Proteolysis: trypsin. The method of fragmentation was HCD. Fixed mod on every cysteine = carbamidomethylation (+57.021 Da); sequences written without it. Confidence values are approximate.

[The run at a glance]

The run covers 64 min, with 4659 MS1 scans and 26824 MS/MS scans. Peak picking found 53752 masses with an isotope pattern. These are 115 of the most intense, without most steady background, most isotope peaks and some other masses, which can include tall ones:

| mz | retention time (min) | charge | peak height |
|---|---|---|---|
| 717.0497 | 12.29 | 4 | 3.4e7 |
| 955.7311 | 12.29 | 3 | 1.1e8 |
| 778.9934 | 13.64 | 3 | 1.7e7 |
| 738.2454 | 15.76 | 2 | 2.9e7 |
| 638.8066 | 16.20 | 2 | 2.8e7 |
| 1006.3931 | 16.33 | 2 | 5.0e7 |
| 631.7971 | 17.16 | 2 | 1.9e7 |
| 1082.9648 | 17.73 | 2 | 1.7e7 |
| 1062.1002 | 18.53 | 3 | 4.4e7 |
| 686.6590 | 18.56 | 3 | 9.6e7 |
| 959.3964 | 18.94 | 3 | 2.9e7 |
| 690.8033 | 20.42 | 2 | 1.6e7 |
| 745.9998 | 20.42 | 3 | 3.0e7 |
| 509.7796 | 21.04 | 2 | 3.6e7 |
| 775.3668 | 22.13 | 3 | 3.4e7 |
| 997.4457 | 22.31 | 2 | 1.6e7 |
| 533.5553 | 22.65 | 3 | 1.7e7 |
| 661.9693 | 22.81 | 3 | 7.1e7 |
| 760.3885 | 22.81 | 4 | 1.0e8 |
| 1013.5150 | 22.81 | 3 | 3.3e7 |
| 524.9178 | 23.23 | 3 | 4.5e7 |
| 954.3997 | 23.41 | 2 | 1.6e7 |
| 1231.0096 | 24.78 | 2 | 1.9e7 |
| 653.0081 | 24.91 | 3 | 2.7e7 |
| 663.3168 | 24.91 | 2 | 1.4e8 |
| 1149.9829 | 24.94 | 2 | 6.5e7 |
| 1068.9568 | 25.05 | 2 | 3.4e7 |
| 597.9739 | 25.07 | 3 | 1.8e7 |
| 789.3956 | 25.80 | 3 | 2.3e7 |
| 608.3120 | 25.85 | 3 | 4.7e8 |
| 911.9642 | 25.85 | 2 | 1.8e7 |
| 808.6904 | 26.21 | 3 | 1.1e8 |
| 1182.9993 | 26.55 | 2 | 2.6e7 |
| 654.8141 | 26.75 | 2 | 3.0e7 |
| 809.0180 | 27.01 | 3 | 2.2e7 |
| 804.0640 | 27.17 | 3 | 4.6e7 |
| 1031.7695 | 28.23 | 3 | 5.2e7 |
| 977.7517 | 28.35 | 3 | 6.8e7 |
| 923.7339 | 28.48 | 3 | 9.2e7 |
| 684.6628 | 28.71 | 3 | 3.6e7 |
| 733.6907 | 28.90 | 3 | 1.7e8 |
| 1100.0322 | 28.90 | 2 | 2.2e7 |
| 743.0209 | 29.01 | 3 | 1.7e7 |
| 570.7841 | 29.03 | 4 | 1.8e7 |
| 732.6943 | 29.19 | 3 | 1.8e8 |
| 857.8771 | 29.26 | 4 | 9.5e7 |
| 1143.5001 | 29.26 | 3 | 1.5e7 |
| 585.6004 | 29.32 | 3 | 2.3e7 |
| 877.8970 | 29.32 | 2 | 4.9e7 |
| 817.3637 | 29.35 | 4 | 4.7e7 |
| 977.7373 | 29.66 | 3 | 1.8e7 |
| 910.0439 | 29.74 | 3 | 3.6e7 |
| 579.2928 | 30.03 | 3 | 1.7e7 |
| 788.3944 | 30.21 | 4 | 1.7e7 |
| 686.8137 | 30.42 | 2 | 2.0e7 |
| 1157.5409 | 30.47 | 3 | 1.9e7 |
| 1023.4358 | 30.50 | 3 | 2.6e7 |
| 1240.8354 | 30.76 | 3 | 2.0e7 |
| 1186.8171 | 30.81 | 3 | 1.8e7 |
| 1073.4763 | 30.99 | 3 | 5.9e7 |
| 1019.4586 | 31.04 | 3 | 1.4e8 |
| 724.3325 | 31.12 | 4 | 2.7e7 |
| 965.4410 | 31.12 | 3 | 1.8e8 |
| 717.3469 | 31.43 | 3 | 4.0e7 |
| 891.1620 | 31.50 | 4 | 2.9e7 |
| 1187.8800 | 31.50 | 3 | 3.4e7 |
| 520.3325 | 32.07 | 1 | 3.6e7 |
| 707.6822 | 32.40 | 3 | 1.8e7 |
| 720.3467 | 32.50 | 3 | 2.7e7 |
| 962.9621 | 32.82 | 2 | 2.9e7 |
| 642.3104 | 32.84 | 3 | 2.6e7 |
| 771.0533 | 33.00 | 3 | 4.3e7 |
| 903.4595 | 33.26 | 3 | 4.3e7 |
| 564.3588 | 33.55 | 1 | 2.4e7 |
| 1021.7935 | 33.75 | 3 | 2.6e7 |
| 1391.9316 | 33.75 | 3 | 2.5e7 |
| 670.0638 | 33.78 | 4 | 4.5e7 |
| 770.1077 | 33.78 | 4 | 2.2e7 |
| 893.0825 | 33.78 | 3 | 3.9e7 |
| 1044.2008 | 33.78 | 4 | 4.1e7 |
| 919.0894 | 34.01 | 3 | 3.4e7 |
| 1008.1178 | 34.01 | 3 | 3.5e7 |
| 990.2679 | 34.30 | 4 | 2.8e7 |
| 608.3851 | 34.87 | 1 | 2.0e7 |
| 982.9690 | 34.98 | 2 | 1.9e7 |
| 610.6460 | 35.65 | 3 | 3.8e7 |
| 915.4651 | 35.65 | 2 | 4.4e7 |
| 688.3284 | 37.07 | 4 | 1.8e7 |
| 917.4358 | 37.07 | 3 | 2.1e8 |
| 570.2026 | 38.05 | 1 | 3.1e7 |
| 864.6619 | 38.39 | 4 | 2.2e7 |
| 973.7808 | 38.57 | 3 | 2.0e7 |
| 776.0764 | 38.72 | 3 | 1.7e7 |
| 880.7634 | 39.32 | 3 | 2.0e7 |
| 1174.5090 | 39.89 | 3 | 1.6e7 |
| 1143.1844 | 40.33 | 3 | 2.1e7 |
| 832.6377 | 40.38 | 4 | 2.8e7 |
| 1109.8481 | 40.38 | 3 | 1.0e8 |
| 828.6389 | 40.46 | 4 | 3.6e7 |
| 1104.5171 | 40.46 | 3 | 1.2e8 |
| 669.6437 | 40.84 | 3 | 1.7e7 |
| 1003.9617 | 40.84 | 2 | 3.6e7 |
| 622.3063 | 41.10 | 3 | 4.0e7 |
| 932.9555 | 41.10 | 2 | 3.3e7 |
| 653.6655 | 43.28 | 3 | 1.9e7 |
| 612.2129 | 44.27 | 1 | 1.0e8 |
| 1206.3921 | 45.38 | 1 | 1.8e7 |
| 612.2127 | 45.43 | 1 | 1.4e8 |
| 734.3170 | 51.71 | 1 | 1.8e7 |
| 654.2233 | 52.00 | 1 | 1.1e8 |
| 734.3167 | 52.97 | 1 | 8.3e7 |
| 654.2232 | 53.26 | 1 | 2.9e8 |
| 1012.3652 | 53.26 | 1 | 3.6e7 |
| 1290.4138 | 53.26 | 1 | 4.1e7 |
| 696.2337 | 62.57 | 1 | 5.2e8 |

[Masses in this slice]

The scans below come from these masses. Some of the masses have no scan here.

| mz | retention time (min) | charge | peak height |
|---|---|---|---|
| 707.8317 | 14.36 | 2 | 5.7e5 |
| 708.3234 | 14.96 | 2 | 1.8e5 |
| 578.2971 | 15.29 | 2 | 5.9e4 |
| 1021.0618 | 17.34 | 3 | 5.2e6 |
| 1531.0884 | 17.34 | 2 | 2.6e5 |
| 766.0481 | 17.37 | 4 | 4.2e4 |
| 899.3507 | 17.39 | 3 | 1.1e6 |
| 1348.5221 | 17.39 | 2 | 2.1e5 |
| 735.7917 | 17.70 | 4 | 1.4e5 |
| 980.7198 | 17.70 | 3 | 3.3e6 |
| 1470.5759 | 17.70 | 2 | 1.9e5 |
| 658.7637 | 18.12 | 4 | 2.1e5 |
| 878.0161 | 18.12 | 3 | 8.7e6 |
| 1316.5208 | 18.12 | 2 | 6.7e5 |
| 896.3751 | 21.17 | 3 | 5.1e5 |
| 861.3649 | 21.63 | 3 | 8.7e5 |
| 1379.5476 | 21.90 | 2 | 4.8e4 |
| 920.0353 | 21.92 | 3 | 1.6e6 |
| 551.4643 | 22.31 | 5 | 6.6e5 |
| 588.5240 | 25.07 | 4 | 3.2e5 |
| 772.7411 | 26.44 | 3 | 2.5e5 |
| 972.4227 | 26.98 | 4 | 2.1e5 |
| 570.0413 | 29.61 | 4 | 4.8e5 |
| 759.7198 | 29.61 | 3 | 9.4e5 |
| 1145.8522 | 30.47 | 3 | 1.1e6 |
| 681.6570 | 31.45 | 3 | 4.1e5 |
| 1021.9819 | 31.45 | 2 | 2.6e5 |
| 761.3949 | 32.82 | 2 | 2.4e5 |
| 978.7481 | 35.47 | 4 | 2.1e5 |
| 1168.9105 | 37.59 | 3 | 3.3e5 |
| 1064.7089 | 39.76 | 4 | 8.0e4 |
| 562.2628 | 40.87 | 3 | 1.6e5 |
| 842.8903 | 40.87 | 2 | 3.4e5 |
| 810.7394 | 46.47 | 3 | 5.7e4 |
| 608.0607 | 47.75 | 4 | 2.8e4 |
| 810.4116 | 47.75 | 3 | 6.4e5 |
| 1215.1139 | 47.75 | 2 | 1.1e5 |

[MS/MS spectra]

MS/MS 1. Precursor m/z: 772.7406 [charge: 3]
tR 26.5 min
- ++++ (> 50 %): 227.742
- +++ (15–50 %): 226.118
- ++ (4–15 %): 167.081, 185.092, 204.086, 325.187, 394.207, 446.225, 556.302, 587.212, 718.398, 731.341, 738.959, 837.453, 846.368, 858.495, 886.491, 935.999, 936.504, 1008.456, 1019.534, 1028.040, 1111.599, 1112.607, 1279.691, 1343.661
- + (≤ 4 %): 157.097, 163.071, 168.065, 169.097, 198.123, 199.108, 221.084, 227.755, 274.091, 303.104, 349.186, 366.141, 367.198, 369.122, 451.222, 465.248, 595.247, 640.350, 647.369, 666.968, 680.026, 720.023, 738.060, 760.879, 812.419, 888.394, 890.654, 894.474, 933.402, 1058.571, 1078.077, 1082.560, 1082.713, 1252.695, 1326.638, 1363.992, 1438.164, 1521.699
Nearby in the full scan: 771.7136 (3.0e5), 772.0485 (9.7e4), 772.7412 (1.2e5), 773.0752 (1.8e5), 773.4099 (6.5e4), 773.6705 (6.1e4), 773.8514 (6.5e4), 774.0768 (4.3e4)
Peak annotations: 163.071 y2, 446.225 y5, 556.302 b11^2+, 640.350 b13^2+, 647.369 b6, 718.398 b7, 812.419 y9, 858.495 a9, 886.491 b9, 935.999 b19^2+, 936.504 b19^2+ 13C, 1028.040 b21^2+, 1111.599 b11, 1112.607 b11 13C, 1279.691 b13
Potential peptides:
- RPPPAQAPAPQPAPQPAPTPSVGS (0.90)

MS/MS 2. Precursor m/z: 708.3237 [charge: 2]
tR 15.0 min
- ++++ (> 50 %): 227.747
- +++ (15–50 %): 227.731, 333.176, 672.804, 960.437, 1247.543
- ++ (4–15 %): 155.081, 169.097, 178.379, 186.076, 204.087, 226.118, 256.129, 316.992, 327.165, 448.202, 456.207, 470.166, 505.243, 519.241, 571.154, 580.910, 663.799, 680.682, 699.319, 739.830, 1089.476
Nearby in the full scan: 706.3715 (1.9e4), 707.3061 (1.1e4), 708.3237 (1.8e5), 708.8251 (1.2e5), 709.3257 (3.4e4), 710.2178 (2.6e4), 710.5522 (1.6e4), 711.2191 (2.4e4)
Peak annotations: 155.081 internal-PG, 169.097 b2, 226.118 b3, 256.129 internal-PGT, 327.165 b4, 333.176 y3, 448.202 y4, 456.207 b5, 519.241 y5, 663.799 y13-H2O^2+, 672.804 y13^2+, 699.319 precursor-H2O^2+, 960.437 y9, 1089.476 y10, 1247.543 y12
Potential peptides:
- APGTEGQQQAN(deam)GEK (0.99)

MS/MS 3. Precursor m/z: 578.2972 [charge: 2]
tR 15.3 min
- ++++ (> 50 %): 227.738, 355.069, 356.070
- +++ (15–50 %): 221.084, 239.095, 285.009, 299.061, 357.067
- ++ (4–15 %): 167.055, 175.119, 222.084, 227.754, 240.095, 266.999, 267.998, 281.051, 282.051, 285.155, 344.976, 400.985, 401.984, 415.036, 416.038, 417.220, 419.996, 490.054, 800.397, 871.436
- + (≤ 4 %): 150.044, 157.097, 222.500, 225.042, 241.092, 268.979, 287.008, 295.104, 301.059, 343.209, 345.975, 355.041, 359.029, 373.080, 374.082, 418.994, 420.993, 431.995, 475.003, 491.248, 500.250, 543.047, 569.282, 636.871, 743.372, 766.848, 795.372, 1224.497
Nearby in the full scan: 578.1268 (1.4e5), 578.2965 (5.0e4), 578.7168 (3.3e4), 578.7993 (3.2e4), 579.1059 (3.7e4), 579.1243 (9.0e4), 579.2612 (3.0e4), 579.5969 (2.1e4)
Peak annotations: 157.097 b2, 175.119 y1, 285.155 b3, 343.209 y3, 491.248 y10-H2O^2+, 500.250 y10^2+, 743.372 y7, 795.372 b9-H2O, 800.397 y8, 871.436 y9
Potential peptides:
- GVQAGGSQQPAR (0.90)

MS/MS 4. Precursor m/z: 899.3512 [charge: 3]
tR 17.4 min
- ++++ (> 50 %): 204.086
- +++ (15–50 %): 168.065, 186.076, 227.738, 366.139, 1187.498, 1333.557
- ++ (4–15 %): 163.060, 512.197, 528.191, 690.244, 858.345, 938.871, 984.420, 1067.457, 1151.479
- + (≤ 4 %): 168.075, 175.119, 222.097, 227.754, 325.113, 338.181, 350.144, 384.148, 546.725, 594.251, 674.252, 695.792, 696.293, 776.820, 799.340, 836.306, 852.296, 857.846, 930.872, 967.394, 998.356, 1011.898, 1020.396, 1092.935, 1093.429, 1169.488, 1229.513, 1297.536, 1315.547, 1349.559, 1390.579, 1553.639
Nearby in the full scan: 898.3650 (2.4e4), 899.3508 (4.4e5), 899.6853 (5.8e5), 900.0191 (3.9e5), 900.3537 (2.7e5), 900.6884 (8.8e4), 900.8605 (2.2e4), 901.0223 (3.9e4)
Peak annotations: 168.065 HexNAc-2H2O, 168.075 b2-H2O, 175.119 y1, 186.076 HexNAc-H2O, 204.086 HexNAc, 338.181 y2, 366.139 HexHexNAc, 512.197 HexHexNAcFuc, 528.191 Hex2HexNAc, 594.251 Y1^2+, 695.792 Y2^2+, 776.820 Y3^2+, 799.340 y6, 857.846 Y4^2+, 858.345 Y4^2+ 13C, 938.871 Y5^2+, 984.420 Y0, 1187.498 Y1, 1333.557 Y1+Fuc, 1390.579 Y2
Potential peptides:
- NASNMEYR with an N-glycan of about 1712 Da, composition not settled (0.90)

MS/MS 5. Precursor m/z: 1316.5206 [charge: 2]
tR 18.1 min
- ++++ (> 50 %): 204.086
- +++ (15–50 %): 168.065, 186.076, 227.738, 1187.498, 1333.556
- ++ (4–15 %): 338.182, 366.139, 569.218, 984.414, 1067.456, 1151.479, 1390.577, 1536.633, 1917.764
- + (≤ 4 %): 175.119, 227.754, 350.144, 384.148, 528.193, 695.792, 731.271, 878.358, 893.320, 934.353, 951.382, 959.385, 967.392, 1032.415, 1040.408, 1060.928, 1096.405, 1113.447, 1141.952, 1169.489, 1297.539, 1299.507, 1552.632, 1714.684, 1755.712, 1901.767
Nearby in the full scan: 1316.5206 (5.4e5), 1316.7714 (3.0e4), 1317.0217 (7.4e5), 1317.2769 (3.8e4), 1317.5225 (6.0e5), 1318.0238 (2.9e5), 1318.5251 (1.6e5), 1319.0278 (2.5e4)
Peak annotations: 168.065 HexNAc-2H2O, 175.119 y1, 186.076 HexNAc-H2O, 204.086 HexNAc, 338.182 y2, 366.139 HexHexNAc, 528.193 Hex2HexNAc, 695.792 Y2^2+, 984.414 Y0, 1187.498 Y1, 1333.556 Y1+Fuc, 1390.577 Y2, 1536.633 Y2+Fuc, 1552.632 Y3, 1714.684 Y4
Potential peptides:
- N(HexNAc5Hex3Fuc1)ASNMEYR (0.90)

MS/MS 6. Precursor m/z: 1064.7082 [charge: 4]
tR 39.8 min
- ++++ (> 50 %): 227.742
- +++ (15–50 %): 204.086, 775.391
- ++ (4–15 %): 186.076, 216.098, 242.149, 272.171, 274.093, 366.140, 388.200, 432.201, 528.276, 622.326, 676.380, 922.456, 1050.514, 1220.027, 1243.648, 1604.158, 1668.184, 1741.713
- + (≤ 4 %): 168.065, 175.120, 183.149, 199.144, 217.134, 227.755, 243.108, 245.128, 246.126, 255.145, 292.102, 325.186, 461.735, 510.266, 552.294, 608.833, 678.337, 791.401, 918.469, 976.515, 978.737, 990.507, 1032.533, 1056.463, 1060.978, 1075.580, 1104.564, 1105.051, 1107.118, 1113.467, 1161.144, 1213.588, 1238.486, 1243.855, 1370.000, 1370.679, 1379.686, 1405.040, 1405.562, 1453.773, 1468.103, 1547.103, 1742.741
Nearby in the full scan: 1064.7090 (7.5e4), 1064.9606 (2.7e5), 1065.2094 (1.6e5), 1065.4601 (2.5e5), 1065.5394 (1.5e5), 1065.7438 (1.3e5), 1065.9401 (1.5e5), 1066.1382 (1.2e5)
Peak annotations: 175.120 y1, 242.149 b2, 243.108 internal-GQG, 255.145 y2-NH3, 272.171 y2, 388.200 y6^2+, 432.201 y3, 461.735 y7^2+, 510.266 b5-H2O, 528.276 b5, 678.337 y5, 775.391 y6, 922.456 y7, 1050.514 y8, 1547.103 b27^2+
Potential peptides:
- LQNTAPLECGQGFSQQDNGHCMDTNECIQFPFVCPR (0.90)

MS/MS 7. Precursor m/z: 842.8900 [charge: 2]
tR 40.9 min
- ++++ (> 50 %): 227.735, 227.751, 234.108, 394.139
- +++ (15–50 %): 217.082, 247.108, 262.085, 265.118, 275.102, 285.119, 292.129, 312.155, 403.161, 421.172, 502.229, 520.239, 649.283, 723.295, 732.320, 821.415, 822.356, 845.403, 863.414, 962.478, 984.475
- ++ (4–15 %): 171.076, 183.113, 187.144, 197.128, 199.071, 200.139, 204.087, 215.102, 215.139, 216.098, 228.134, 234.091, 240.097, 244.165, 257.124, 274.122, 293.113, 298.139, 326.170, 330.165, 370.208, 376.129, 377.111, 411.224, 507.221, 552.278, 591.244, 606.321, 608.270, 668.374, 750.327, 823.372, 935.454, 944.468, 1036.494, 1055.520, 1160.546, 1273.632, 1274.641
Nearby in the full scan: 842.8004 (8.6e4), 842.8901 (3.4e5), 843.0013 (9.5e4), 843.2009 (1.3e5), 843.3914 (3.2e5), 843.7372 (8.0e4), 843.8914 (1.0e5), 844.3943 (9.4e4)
Peak annotations: 187.144 internal-TI-CO, 197.128 internal-TI-H2O, 200.139 internal-QV-CO, 215.102 internal-VD, 215.139 internal-TI, 216.098 y2-H2O, 217.082 y2-NH3, 228.134 internal-QV, 234.091 internal-CT-CO, 234.108 y2, 262.085 internal-CT, 265.118 a2, 274.122 internal-LC, 275.102 b2-H2O, 292.129 internal-YQ, 293.113 b2, 312.155 internal-VET-H2O, 330.165 internal-VET, 376.129 y3-H2O, 377.111 y3-NH3, 394.139 y3, 403.161 b3-H2O, 421.172 b3, 502.229 b4-H2O, 507.221 y4, 520.239 b4, 591.244 y5-NH3, 608.270 y5, 649.283 b5, 723.295 y6, 732.320 b6-H2O, 750.327 b6, 822.356 y7, 845.403 b7-H2O, 863.414 b7, 935.454 y8, 944.468 b8-H2O, 962.478 b8, 1036.494 y9, 1160.546 b10-H2O, 1273.632 b11-H2O, 1274.641 b11-H2O 13C
Potential peptides:
- EYQVETIVDTLCTN (0.99)

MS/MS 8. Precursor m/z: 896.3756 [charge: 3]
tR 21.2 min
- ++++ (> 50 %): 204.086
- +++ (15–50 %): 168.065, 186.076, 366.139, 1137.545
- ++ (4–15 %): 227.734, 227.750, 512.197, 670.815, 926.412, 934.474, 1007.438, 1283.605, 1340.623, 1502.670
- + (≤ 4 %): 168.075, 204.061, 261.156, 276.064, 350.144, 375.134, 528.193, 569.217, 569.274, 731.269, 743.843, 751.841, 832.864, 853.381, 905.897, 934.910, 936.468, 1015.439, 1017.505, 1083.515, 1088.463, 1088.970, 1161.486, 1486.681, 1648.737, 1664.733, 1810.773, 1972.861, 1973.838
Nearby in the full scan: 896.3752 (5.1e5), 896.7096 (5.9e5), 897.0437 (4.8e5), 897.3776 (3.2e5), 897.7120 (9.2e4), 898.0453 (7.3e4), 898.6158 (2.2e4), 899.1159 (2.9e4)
Peak annotations: none made
Potential peptides: no peptide assigned

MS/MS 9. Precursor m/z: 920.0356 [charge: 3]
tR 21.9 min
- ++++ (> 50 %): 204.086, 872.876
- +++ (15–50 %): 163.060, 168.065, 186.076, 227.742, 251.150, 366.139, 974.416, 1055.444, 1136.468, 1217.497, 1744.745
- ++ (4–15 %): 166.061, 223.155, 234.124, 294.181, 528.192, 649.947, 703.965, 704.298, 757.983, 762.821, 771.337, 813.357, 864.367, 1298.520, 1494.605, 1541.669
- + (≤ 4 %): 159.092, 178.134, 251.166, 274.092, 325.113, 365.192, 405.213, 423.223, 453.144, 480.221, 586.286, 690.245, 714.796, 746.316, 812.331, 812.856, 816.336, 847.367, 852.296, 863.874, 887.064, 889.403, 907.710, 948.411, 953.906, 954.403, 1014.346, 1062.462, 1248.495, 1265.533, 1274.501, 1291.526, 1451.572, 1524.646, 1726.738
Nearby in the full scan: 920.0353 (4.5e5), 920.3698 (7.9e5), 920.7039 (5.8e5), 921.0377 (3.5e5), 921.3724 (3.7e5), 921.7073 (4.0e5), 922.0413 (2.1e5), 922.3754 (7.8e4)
Peak annotations: 168.065 HexNAc-2H2O, 186.076 HexNAc-H2O, 204.086 HexNAc, 223.155 a2, 251.150 b2, 294.181 y2, 365.192 b3, 366.139 HexHexNAc, 405.213 y3-H2O, 423.223 y3, 453.144 internal-CYE, 480.221 b4, 528.192 Hex2HexNAc, 586.286 y4, 649.947 Y2^3+, 703.965 Y3^3+, 704.298 Y3^3+ 13C, 714.796 y11^2+, 746.316 y5, 757.983 Y4^3+, 771.337 Y0^2+, 847.367 y6, 872.876 Y1^2+, 948.411 y7, 974.416 Y2^2+, 1055.444 Y3^2+, 1062.462 y8, 1136.468 Y4^2+, 1217.497 Y5^2+, 1248.495 b10, 1274.501 y10-NH3, 1291.526 y10, 1541.669 Y0, 1744.745 Y1
Potential peptides:
- LHNDNTTCYEFK carrying about 1216 Da of N-glycan of unsettled composition (0.90)

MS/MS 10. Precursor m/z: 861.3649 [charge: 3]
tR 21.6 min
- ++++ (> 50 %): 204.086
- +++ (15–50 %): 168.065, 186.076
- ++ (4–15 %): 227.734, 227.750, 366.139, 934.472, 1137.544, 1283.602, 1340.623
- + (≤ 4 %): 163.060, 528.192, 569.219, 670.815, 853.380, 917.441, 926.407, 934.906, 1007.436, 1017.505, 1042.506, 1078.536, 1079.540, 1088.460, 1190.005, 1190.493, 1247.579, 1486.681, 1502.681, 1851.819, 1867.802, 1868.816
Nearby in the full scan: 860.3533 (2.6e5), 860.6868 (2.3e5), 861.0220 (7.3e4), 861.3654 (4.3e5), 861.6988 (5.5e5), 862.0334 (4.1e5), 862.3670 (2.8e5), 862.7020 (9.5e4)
Peak annotations: none made
Potential peptides: none found

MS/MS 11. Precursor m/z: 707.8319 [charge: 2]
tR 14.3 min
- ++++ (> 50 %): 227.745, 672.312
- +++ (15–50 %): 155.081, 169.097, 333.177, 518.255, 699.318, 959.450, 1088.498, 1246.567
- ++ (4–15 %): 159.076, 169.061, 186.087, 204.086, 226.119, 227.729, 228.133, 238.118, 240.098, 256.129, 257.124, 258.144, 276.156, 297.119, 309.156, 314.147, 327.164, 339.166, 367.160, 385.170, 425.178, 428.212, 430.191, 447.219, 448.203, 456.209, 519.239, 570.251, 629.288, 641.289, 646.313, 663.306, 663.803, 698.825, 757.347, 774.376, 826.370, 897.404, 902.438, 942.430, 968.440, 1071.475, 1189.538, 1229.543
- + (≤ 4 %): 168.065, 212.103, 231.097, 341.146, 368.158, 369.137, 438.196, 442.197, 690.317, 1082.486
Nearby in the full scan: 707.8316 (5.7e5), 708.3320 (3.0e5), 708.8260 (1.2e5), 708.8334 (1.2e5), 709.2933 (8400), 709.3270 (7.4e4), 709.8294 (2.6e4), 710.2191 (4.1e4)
Relative to scan 2, this peptide measures about 0.98 Da lighter. Recurring here: scan 2's b2, b3, b4, b5 and y3. Moved by the same mass: scan 2's y4 to 447.219, y5 to 518.255, y9 to 959.450, y10 to 1088.498, y12 to 1246.567.
Peak annotations: 155.081 internal-PG, 159.076 internal-GT, 169.097 b2, 186.087 internal-GQ, 226.119 b3, 231.097 internal-TE, 238.118 internal-PGT-H2O, 256.129 internal-PGT, 257.124 internal-QQ, 258.144 y2-H2O, 276.156 y2, 309.156 b4-H2O, 314.147 internal-GQQ, 327.164 b4, 333.177 y3, 385.170 internal-PGTE, 428.212 a5, 430.191 y4-NH3, 438.196 b5-H2O, 447.219 y4, 456.209 b5, 518.255 y5, 570.251 internal-PGTEGQ, 629.288 y6-NH3, 641.289 b7, 646.313 y6, 663.306 y13-H2O^2+, 663.803 y13-NH3^2+, 672.312 y13^2+, 698.825 precursor-H2O^2+, 699.318 precursor-NH3^2+, 757.347 y7-NH3, 774.376 y7, 897.404 b9, 902.438 y8, 942.430 y9-NH3, 959.450 y9, 968.440 b10, 1071.475 y10-NH3, 1082.486 b11, 1088.498 y10, 1189.538 y11, 1229.543 y12-NH3, 1246.567 y12
Potential peptides:
- APGTEGQQQANGEK (0.99)

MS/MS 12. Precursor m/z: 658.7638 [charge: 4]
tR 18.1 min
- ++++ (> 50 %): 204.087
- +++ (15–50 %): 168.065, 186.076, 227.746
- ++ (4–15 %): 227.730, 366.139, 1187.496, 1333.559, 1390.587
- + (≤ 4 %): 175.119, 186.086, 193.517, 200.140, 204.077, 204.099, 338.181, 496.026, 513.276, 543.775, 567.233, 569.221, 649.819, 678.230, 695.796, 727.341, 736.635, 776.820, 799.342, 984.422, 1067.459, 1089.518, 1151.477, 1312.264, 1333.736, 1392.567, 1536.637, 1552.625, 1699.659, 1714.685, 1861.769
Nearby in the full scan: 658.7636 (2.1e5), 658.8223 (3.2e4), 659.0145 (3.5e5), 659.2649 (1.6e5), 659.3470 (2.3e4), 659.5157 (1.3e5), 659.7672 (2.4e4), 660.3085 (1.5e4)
Peak annotations: 168.065 HexNAc-2H2O, 175.119 y1, 186.076 HexNAc-H2O, 186.086 b2, 204.087 HexNAc, 338.181 y2, 366.139 HexHexNAc, 695.796 Y2^2+, 776.820 Y3^2+, 799.342 y6, 984.422 Y0, 1187.496 Y1, 1333.559 Y1+Fuc, 1390.587 Y2, 1536.637 Y2+Fuc, 1552.625 Y3, 1714.685 Y4
Potential peptides:
- N(HexNAc5Hex3Fuc1)ASNMEYR (0.90)

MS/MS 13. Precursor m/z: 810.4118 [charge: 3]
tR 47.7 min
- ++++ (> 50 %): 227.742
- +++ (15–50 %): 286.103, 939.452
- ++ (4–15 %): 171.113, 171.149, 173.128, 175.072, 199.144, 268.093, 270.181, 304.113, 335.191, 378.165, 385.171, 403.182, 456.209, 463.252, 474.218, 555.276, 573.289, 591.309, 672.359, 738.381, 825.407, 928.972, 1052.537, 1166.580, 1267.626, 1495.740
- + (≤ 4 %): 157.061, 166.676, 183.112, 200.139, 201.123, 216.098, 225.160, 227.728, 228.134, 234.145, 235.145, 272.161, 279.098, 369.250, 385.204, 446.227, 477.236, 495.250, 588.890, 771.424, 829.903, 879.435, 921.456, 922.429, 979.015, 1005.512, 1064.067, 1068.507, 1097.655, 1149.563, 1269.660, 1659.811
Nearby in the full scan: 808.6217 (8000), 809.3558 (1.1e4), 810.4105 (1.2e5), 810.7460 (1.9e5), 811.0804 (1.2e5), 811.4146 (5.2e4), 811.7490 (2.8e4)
Peak annotations: 171.113 internal-VA, 171.149 internal-VV-CO, 173.128 internal-TV-CO, 175.072 a2, 183.112 internal-TV-H2O, 199.144 internal-VV, 200.139 internal-NL-CO, 201.123 internal-TV, 216.098 internal-TN, 228.134 internal-NL, 234.145 y2, 270.181 internal-VAV, 272.161 internal-TVA, 279.098 internal-YD, 286.103 b3-H2O, 304.113 b3, 335.191 y3, 369.250 internal-VAVV, 378.165 internal-VYD, 385.171 b4-H2O, 403.182 b4, 446.227 y4-NH3, 456.209 b5-H2O, 463.252 y4, 474.218 b5, 477.236 internal-VVYD, 555.276 b6-H2O, 573.289 b6, 591.309 y5, 672.359 b7, 738.381 y6, 771.424 b8, 825.407 y7, 829.903 y14^2+, 879.435 y15^2+, 922.429 y8-NH3, 928.972 y16^2+, 939.452 y8, 1005.512 y18-NH3^2+, 1052.537 y9, 1166.580 y10, 1267.626 y11, 1495.740 y13
Potential peptides:
- DSTVAVVVYDITNLNSFQQTSK (0.99)

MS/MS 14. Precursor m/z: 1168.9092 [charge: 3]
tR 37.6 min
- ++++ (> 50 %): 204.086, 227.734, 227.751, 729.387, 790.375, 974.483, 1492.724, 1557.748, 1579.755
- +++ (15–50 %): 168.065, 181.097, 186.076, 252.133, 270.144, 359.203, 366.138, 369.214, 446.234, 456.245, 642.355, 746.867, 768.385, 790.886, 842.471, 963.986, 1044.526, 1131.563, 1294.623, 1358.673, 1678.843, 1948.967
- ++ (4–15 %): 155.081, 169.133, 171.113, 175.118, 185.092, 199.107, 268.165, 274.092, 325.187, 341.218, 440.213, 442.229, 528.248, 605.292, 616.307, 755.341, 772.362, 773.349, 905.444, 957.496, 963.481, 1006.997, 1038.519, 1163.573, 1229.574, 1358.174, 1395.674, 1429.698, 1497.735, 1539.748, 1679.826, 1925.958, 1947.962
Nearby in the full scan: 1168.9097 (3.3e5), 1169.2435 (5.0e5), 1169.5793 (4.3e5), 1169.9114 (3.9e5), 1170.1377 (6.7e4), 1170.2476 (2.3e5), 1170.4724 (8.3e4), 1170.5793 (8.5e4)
Peak annotations: 155.081 internal-PG, 171.113 internal-GL, 175.118 y1, 181.097 internal-PT-H2O, 185.092 internal-SP, 199.107 internal-PT, 252.133 internal-PTA-H2O, 268.165 internal-PGL, 270.144 internal-PTA, 325.187 internal-PVQ, 359.203 y3, 369.214 internal-PTAV, 440.213 internal-PVQD, 442.229 b5, 446.234 y4, 456.245 internal-PTAVS, 605.292 b6, 616.307 internal-PGLYNA, 642.355 y6, 729.387 y7, 746.867 y14^2+, 772.362 b8-H2O, 773.349 b8-NH3, 790.375 b8, 842.471 y8, 957.496 y9, 974.483 y19^2+, 1038.519 y20^2+, 1044.526 y10, 1131.563 y11, 1229.574 b12, 1294.623 y12, 1358.174 y26^2+, 1395.674 y13, 1429.698 b14, 1492.724 y14, 1539.748 b15-H2O, 1557.748 b15, 1579.755 y15, 1925.958 b19, 1947.962 y19, 1948.967 y19 13C
Potential peptides:
- SSPGLYNAPVQDSLQPTAVSPTYSSDISPVSPSR (0.99)

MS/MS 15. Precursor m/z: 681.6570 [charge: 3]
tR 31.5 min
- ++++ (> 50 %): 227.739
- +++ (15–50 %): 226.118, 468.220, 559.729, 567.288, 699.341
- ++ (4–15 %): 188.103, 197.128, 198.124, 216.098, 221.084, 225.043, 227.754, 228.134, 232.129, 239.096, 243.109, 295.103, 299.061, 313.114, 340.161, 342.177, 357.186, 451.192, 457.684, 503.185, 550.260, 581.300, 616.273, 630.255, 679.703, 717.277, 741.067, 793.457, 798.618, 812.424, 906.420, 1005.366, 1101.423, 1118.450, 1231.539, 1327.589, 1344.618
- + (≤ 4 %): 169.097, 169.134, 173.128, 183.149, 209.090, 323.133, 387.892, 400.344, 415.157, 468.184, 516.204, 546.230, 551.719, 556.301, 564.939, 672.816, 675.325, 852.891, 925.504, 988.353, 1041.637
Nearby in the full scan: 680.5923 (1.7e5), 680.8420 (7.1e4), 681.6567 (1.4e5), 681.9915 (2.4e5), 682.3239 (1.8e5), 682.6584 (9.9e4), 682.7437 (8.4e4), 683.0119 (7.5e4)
Peak annotations: 188.103 a2, 216.098 b2, 232.129 y2, 313.114 b3-NH3, 340.161 internal-PQN, 342.177 y3-H2O, 415.157 internal-NDAN, 468.220 internal-PQNQ, 516.204 b5, 567.288 internal-PQNQV, 699.341 y6, 717.277 b7, 812.424 y7, 925.504 y8, 1005.366 b9, 1101.423 b10-NH3, 1118.450 b10, 1231.539 b11, 1327.589 b12-NH3, 1344.618 b12
Potential peptides:
- NTNDANSCQIIIPQNQVN (0.99)

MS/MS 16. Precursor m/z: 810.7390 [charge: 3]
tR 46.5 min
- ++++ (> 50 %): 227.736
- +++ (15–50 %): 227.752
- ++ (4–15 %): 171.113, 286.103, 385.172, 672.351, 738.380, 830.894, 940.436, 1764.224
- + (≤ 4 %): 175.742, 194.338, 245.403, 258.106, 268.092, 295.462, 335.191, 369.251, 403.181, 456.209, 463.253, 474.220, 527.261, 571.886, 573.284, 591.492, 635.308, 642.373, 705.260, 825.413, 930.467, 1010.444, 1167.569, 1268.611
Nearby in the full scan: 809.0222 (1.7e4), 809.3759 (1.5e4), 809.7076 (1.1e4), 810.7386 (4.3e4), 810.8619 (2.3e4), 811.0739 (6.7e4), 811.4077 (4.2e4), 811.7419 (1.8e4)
Compared with scan 13, the neutral mass is about 0.98 Da heavier. Recurring here: that scan's b4, b5, b6, b7, y3, y4, y6 and y7. Shifted by that mass: scan 13's y8 to 940.436, y10 to 1167.569, y11 to 1268.611.
Peak annotations: 286.103 b3-H2O, 335.191 y3, 369.251 internal-VAVV, 385.172 b4-H2O, 403.181 b4, 456.209 b5-H2O, 463.253 y4, 474.220 b5, 527.261 y9^2+, 573.284 b6, 672.351 b7, 738.380 y6, 825.413 y7, 940.436 y8, 1167.569 y10, 1268.611 y11
Potential peptides:
- DSTVAVVVYDITNLN(deam)SFQQTSK (0.98)

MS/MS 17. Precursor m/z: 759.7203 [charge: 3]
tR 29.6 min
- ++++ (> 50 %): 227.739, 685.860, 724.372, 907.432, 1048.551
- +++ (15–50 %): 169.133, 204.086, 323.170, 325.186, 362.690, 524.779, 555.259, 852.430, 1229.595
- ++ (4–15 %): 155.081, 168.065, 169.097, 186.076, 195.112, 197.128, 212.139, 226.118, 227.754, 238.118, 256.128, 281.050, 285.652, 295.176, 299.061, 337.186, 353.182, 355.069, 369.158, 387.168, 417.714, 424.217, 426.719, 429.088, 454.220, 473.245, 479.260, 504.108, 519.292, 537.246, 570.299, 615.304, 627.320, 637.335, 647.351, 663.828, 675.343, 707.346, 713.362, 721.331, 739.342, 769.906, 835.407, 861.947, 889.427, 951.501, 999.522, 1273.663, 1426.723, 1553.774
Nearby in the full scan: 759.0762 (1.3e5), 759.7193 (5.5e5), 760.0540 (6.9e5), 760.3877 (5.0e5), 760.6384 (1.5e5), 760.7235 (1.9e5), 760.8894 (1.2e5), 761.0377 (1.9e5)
Peak annotations: 155.081 internal-PG, 169.097 b2, 169.133 internal-PV-CO, 195.112 internal-PP, 197.128 internal-PV, 226.118 internal-PQ, 238.118 internal-PAS-H2O, 256.128 internal-PAS, 285.652 y6^2+, 323.170 internal-PPQ, 325.186 internal-QPV, 337.186 b4, 353.182 internal-PSPA, 362.690 y8^2+, 387.168 internal-PASM, 417.714 y9-H2O^2+, 424.217 b5, 426.719 y9^2+, 473.245 y5, 479.260 internal-PVQPG, 519.292 internal-PPQPV, 524.779 y11^2+, 537.246 b6-H2O, 555.259 b6, 570.299 y6, 627.320 y7, 637.335 y13^2+, 647.351 internal-PPQPVQ, 685.860 y14^2+, 707.346 y8-NH3, 721.331 b8-H2O, 724.372 y8, 739.342 b8, 769.906 y16^2+, 835.407 y9-NH3, 852.430 y9, 861.947 y18^2+, 889.427 b10-H2O, 907.432 b10, 951.501 y10, 1048.551 y11, 1229.595 b13, 1273.663 y13, 1553.774 b16
Potential peptides:
- PAPASMPSPAPPQPVQPGPPGGSR (0.99)

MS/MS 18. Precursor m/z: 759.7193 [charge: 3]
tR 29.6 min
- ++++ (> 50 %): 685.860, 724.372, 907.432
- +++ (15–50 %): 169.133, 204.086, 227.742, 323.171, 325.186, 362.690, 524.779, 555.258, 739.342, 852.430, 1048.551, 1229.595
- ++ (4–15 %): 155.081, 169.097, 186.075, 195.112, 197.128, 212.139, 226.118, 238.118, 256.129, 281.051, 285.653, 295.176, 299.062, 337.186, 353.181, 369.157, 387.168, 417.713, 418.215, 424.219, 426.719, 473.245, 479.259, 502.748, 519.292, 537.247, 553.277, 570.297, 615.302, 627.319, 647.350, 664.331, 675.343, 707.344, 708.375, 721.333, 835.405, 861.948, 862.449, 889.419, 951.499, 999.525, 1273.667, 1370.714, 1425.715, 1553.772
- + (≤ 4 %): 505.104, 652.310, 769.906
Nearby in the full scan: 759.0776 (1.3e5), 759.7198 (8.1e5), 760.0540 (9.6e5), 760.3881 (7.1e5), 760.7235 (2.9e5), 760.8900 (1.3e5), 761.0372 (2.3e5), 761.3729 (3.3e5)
Same precursor as scan 17 and at about the same time. Shared peaks include that scan's y9^2+, y10, y11, y11^2+, y13, y14^2+, y16^2+ and y18^2+.
Peak annotations: 155.081 internal-PG, 169.097 b2, 169.133 internal-PV-CO, 195.112 internal-PP, 197.128 internal-PV, 226.118 internal-PQ, 238.118 internal-PAS-H2O, 256.129 internal-PAS, 285.653 y6^2+, 323.171 internal-PPQ, 325.186 internal-QPV, 337.186 b4, 353.181 internal-PSPA, 362.690 y8^2+, 387.168 internal-PASM, 417.713 y9-H2O^2+, 424.219 b5, 426.719 y9^2+, 473.245 y5, 479.259 internal-PVQPG, 519.292 internal-PPQPV, 524.779 y11^2+, 537.247 b6-H2O, 553.277 y6-NH3, 555.258 b6, 570.297 y6, 627.319 y7, 647.350 internal-PPQPVQ, 652.310 b7, 685.860 y14^2+, 707.344 y8-NH3, 721.333 b8-H2O, 724.372 y8, 739.342 b8, 769.906 y16^2+, 835.405 y9-NH3, 852.430 y9, 861.948 y18^2+, 862.449 y18^2+ 13C, 889.419 b10-H2O, 907.432 b10, 951.499 y10, 1048.551 y11, 1229.595 b13, 1273.667 y13, 1370.714 y14, 1425.715 b15, 1553.772 b16
Potential peptides:
- PAPASMPSPAPPQPVQPGPPGGSR (0.99)

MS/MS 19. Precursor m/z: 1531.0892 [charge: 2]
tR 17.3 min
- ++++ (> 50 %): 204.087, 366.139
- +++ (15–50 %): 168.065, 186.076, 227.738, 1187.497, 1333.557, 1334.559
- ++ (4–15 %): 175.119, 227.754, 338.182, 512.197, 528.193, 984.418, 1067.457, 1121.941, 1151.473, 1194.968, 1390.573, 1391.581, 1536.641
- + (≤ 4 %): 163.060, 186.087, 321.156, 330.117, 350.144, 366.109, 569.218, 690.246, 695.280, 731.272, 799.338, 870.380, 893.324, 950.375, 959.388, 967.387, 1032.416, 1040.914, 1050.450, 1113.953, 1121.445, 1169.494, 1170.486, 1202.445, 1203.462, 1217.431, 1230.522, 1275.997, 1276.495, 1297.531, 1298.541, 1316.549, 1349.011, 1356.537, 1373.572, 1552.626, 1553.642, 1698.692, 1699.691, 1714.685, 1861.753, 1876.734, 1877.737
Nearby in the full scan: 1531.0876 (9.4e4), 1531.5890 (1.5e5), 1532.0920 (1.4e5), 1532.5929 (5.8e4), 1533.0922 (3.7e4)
Peak annotations: 168.065 HexNAc-2H2O, 175.119 y1, 186.076 HexNAc-H2O, 186.087 b2, 204.087 HexNAc, 321.156 y2-NH3, 338.182 y2, 366.139 HexHexNAc, 512.197 HexHexNAcFuc, 528.193 Hex2HexNAc, 695.280 y5-NH3, 799.338 y6, 870.380 y7, 984.418 Y0, 1187.497 Y1, 1333.557 Y1+Fuc, 1334.559 Y1+Fuc 13C, 1390.573 Y2, 1391.581 Y2 13C, 1536.641 Y2+Fuc, 1552.626 Y3, 1553.642 Y3 13C, 1714.685 Y4, 1876.734 Y5, 1877.737 Y5 13C
Potential peptides:
- NASNMEYR carrying about 2077 Da of N-glycan of unsettled composition (0.90)

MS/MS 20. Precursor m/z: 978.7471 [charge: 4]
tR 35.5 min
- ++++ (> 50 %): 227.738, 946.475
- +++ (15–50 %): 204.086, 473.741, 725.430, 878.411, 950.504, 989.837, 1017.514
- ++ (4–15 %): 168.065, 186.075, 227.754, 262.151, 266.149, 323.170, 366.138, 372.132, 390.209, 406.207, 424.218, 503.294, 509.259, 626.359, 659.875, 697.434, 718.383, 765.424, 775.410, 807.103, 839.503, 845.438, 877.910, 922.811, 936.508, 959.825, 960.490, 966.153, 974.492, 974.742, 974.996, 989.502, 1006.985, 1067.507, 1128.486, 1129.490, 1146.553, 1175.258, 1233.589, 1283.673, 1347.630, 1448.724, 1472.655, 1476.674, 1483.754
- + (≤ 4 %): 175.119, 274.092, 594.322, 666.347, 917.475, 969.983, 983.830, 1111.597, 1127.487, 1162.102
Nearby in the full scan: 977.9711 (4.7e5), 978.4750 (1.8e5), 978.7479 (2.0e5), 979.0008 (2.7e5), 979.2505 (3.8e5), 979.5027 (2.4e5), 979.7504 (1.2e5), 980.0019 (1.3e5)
Peak annotations: 175.119 y1, 262.151 y2, 323.170 internal-PPQ, 372.132 internal-PNC, 390.209 y3, 424.218 internal-PPQT, 473.741 y8^2+, 503.294 y4, 509.259 y9^2+, 594.322 internal-PKPAEA, 626.359 b5, 659.875 b12^2+, 666.347 internal-PPQTLE, 697.434 a6, 718.383 y6, 725.430 b6, 765.424 b14^2+, 845.438 b15^2+, 922.811 b25^3+, 946.475 y8, 950.504 b17^2+, 974.492 precursor-NH3^4+, 974.742 precursor-NH3^4+ 13C, 974.996 precursor-NH3^4+ 13C2, 989.502 b27^3+, 989.837 b27^3+ 13C, 1006.985 y18^2+, 1017.514 y9, 1111.597 b20^2+, 1146.553 y10, 1162.102 b21^2+, 1233.589 y11, 1347.630 y12, 1476.674 y13, 1483.754 b27^2+
Potential peptides:
- RVEIQVPKPAEAPNCPLPPQTLENSEAPMSQLQSR (0.99)

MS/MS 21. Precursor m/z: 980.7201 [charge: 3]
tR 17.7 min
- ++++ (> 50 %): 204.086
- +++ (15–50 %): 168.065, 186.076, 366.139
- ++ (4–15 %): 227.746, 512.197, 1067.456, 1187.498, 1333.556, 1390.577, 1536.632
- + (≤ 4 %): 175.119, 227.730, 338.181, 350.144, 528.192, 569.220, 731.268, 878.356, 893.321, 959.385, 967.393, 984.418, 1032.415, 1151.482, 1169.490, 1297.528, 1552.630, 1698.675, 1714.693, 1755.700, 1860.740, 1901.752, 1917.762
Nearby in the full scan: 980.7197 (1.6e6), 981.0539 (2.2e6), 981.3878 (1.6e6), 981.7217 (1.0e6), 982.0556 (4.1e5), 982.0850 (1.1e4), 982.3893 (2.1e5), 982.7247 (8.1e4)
Peak annotations: 168.065 HexNAc-2H2O, 175.119 y1, 186.076 HexNAc-H2O, 204.086 HexNAc, 338.181 y2, 366.139 HexHexNAc, 512.197 HexHexNAcFuc, 528.192 Hex2HexNAc, 984.418 Y0, 1187.498 Y1, 1333.556 Y1+Fuc, 1390.577 Y2, 1536.632 Y2+Fuc, 1552.630 Y3, 1714.693 Y4
Potential peptides:
- NASNMEYR, glycosylated (about 1956 Da of glycan, composition uncertain) (0.90)

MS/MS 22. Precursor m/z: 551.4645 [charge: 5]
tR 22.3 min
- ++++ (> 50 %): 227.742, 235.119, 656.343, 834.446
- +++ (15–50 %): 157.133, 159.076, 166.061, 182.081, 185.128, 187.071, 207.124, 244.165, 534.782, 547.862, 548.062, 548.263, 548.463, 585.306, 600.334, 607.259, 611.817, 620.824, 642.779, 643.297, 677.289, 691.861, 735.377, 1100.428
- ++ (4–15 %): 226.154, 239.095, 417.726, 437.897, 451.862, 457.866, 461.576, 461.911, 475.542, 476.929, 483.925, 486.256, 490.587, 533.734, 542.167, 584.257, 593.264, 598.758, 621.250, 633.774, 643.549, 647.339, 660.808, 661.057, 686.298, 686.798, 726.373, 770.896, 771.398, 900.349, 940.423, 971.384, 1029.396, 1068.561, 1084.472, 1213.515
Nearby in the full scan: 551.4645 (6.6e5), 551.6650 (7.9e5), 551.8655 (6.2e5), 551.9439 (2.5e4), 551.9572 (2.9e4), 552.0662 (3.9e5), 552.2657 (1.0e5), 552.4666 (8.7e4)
Peak annotations: 157.133 a2, 159.076 internal-AS, 185.128 b2, 187.071 internal-GE, 207.124 internal-PH-CO, 226.154 y2-H2O, 235.119 internal-PH, 244.165 y2, 417.726 y8^2+, 437.897 y13^3+, 461.576 y14^3+, 461.911 y14^3+ 13C, 486.256 y9^2+, 490.587 y15^3+, 533.734 b10-H2O^2+, 534.782 y10^2+, 542.167 internal-HECD, 547.862 precursor-H2O^5+, 548.062 precursor-NH3^5+, 548.263 precursor-NH3^5+ 13C, 548.463 precursor-NH3^5+ 13C2, 585.306 y11^2+, 600.334 y6, 607.259 b11^2+, 611.817 y12-H2O^2+, 620.824 y12^2+, 633.774 b12-H2O^2+, 642.779 b12^2+, 656.343 y13^2+, 677.289 b13-H2O^2+, 686.298 b13^2+, 686.798 b13^2+ 13C, 691.861 y14^2+, 726.373 y15-H2O^2+, 735.377 y15^2+, 770.896 y16^2+, 771.398 y16^2+ 13C, 834.446 y8, 940.423 b8, 1068.561 y10, 1084.472 b10, 1213.515 b11
Potential peptides:
- IATIHECDSGEASAAATPHPHPASTPK (0.99)

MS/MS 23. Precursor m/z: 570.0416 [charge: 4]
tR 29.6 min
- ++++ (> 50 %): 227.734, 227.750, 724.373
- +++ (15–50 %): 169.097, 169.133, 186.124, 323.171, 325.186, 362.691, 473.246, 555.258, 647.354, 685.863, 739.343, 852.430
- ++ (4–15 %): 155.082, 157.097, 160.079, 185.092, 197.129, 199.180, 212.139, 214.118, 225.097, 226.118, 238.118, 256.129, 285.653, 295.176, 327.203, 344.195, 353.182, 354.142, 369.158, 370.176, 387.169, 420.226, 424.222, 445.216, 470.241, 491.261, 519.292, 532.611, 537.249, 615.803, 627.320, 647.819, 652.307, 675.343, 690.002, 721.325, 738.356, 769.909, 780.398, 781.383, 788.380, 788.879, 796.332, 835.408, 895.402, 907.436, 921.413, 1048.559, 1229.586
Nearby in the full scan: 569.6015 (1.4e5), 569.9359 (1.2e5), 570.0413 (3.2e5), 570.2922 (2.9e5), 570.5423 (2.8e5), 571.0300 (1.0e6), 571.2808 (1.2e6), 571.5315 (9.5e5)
The same neutral mass as scan 18, at another charge and at about the same time. Recurring here: scan 18's y6^2+, y7, y8, y8^2+, y9, y11, y14^2+ and y16^2+.
Peak annotations: 169.097 b2, 238.118 internal-PAS-H2O, 256.129 internal-PAS, 285.653 y6^2+, 323.171 internal-PPQ, 325.186 internal-QPV, 353.182 internal-PSPA, 362.691 y8^2+, 387.169 internal-PASM, 420.226 internal-PPQP, 424.222 b5, 473.246 y5, 491.261 internal-PAPPQ, 519.292 internal-PPQPV, 537.249 b6-H2O, 555.258 b6, 627.320 y7, 647.354 internal-PPQPVQ, 652.307 b7, 685.863 y14^2+, 721.325 b8-H2O, 724.373 y8, 739.343 b8, 769.909 y16^2+, 835.408 y9-NH3, 852.430 y9, 907.436 b10, 1048.559 y11, 1229.586 b13
Potential peptides:
- PAPASMPSPAPPQPVQPGPPGGSR (0.99)

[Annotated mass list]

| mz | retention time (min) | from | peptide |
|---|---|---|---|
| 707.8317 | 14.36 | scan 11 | APGTEGQQQANGEK |
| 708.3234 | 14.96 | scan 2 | APGTEGQQQAN(deam)GEK |
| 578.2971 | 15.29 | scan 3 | GVQAGGSQQPAR |
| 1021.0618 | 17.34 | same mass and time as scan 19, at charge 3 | NASNMEYR with an N-glycan of about 2077 Da, composition not settled |
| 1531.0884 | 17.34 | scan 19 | NASNMEYR with an N-glycan of about 2077 Da, composition not settled |
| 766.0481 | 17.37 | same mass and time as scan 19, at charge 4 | NASNMEYR carrying about 2077 Da of N-glycan of unsettled composition |
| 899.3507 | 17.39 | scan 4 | NASNMEYR carrying about 1712 Da of N-glycan of unsettled composition |
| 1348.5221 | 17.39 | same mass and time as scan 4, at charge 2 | NASNMEYR carrying about 1712 Da of N-glycan of unsettled composition |
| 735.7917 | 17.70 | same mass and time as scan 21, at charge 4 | NASNMEYR with an N-glycan of about 1956 Da, composition not settled |
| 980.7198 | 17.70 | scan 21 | NASNMEYR plus an N-glycan near 1956 Da; its composition is open |
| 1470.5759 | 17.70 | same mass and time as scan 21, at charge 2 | NASNMEYR plus an N-glycan near 1956 Da; its composition is open |
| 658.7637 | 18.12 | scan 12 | N(HexNAc5Hex3Fuc1)ASNMEYR |
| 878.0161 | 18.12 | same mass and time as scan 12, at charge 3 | N(HexNAc5Hex3Fuc1)ASNMEYR |
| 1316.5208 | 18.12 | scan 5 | N(HexNAc5Hex3Fuc1)ASNMEYR |
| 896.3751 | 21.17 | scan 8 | unknown |
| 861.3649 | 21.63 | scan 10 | unknown |
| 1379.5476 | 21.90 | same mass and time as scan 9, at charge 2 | LHNDNTTCYEFK, glycosylated (about 1216 Da of glycan, composition uncertain) |
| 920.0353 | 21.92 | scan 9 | LHNDNTTCYEFK plus an N-glycan near 1216 Da; its composition is open |
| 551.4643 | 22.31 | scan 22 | IATIHECDSGEASAAATPHPHPASTPK |
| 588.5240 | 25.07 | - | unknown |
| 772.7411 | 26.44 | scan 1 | RPPPAQAPAPQPAPQPAPTPSVGS |
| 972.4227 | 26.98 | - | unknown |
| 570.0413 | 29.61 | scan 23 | PAPASMPSPAPPQPVQPGPPGGSR |
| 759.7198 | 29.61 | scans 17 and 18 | PAPASMPSPAPPQPVQPGPPGGSR |
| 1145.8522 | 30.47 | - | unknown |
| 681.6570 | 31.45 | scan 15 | NTNDANSCQIIIPQNQVN |
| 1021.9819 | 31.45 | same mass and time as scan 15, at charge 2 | NTNDANSCQIIIPQNQVN |
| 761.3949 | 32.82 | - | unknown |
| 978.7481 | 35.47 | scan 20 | RVEIQVPKPAEAPNCPLPPQTLENSEAPMSQLQSR |
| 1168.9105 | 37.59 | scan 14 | SSPGLYNAPVQDSLQPTAVSPTYSSDISPVSPSR |
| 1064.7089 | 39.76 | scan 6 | LQNTAPLECGQGFSQQDNGHCMDTNECIQFPFVCPR |
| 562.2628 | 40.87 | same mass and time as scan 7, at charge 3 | EYQVETIVDTLCTN |
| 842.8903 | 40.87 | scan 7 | EYQVETIVDTLCTN |
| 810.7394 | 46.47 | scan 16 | DSTVAVVVYDITNLN(deam)SFQQTSK |
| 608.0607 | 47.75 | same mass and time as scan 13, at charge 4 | DSTVAVVVYDITNLNSFQQTSK |
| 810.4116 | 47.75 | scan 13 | DSTVAVVVYDITNLNSFQQTSK |
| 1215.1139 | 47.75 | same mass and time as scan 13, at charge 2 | DSTVAVVVYDITNLNSFQQTSK |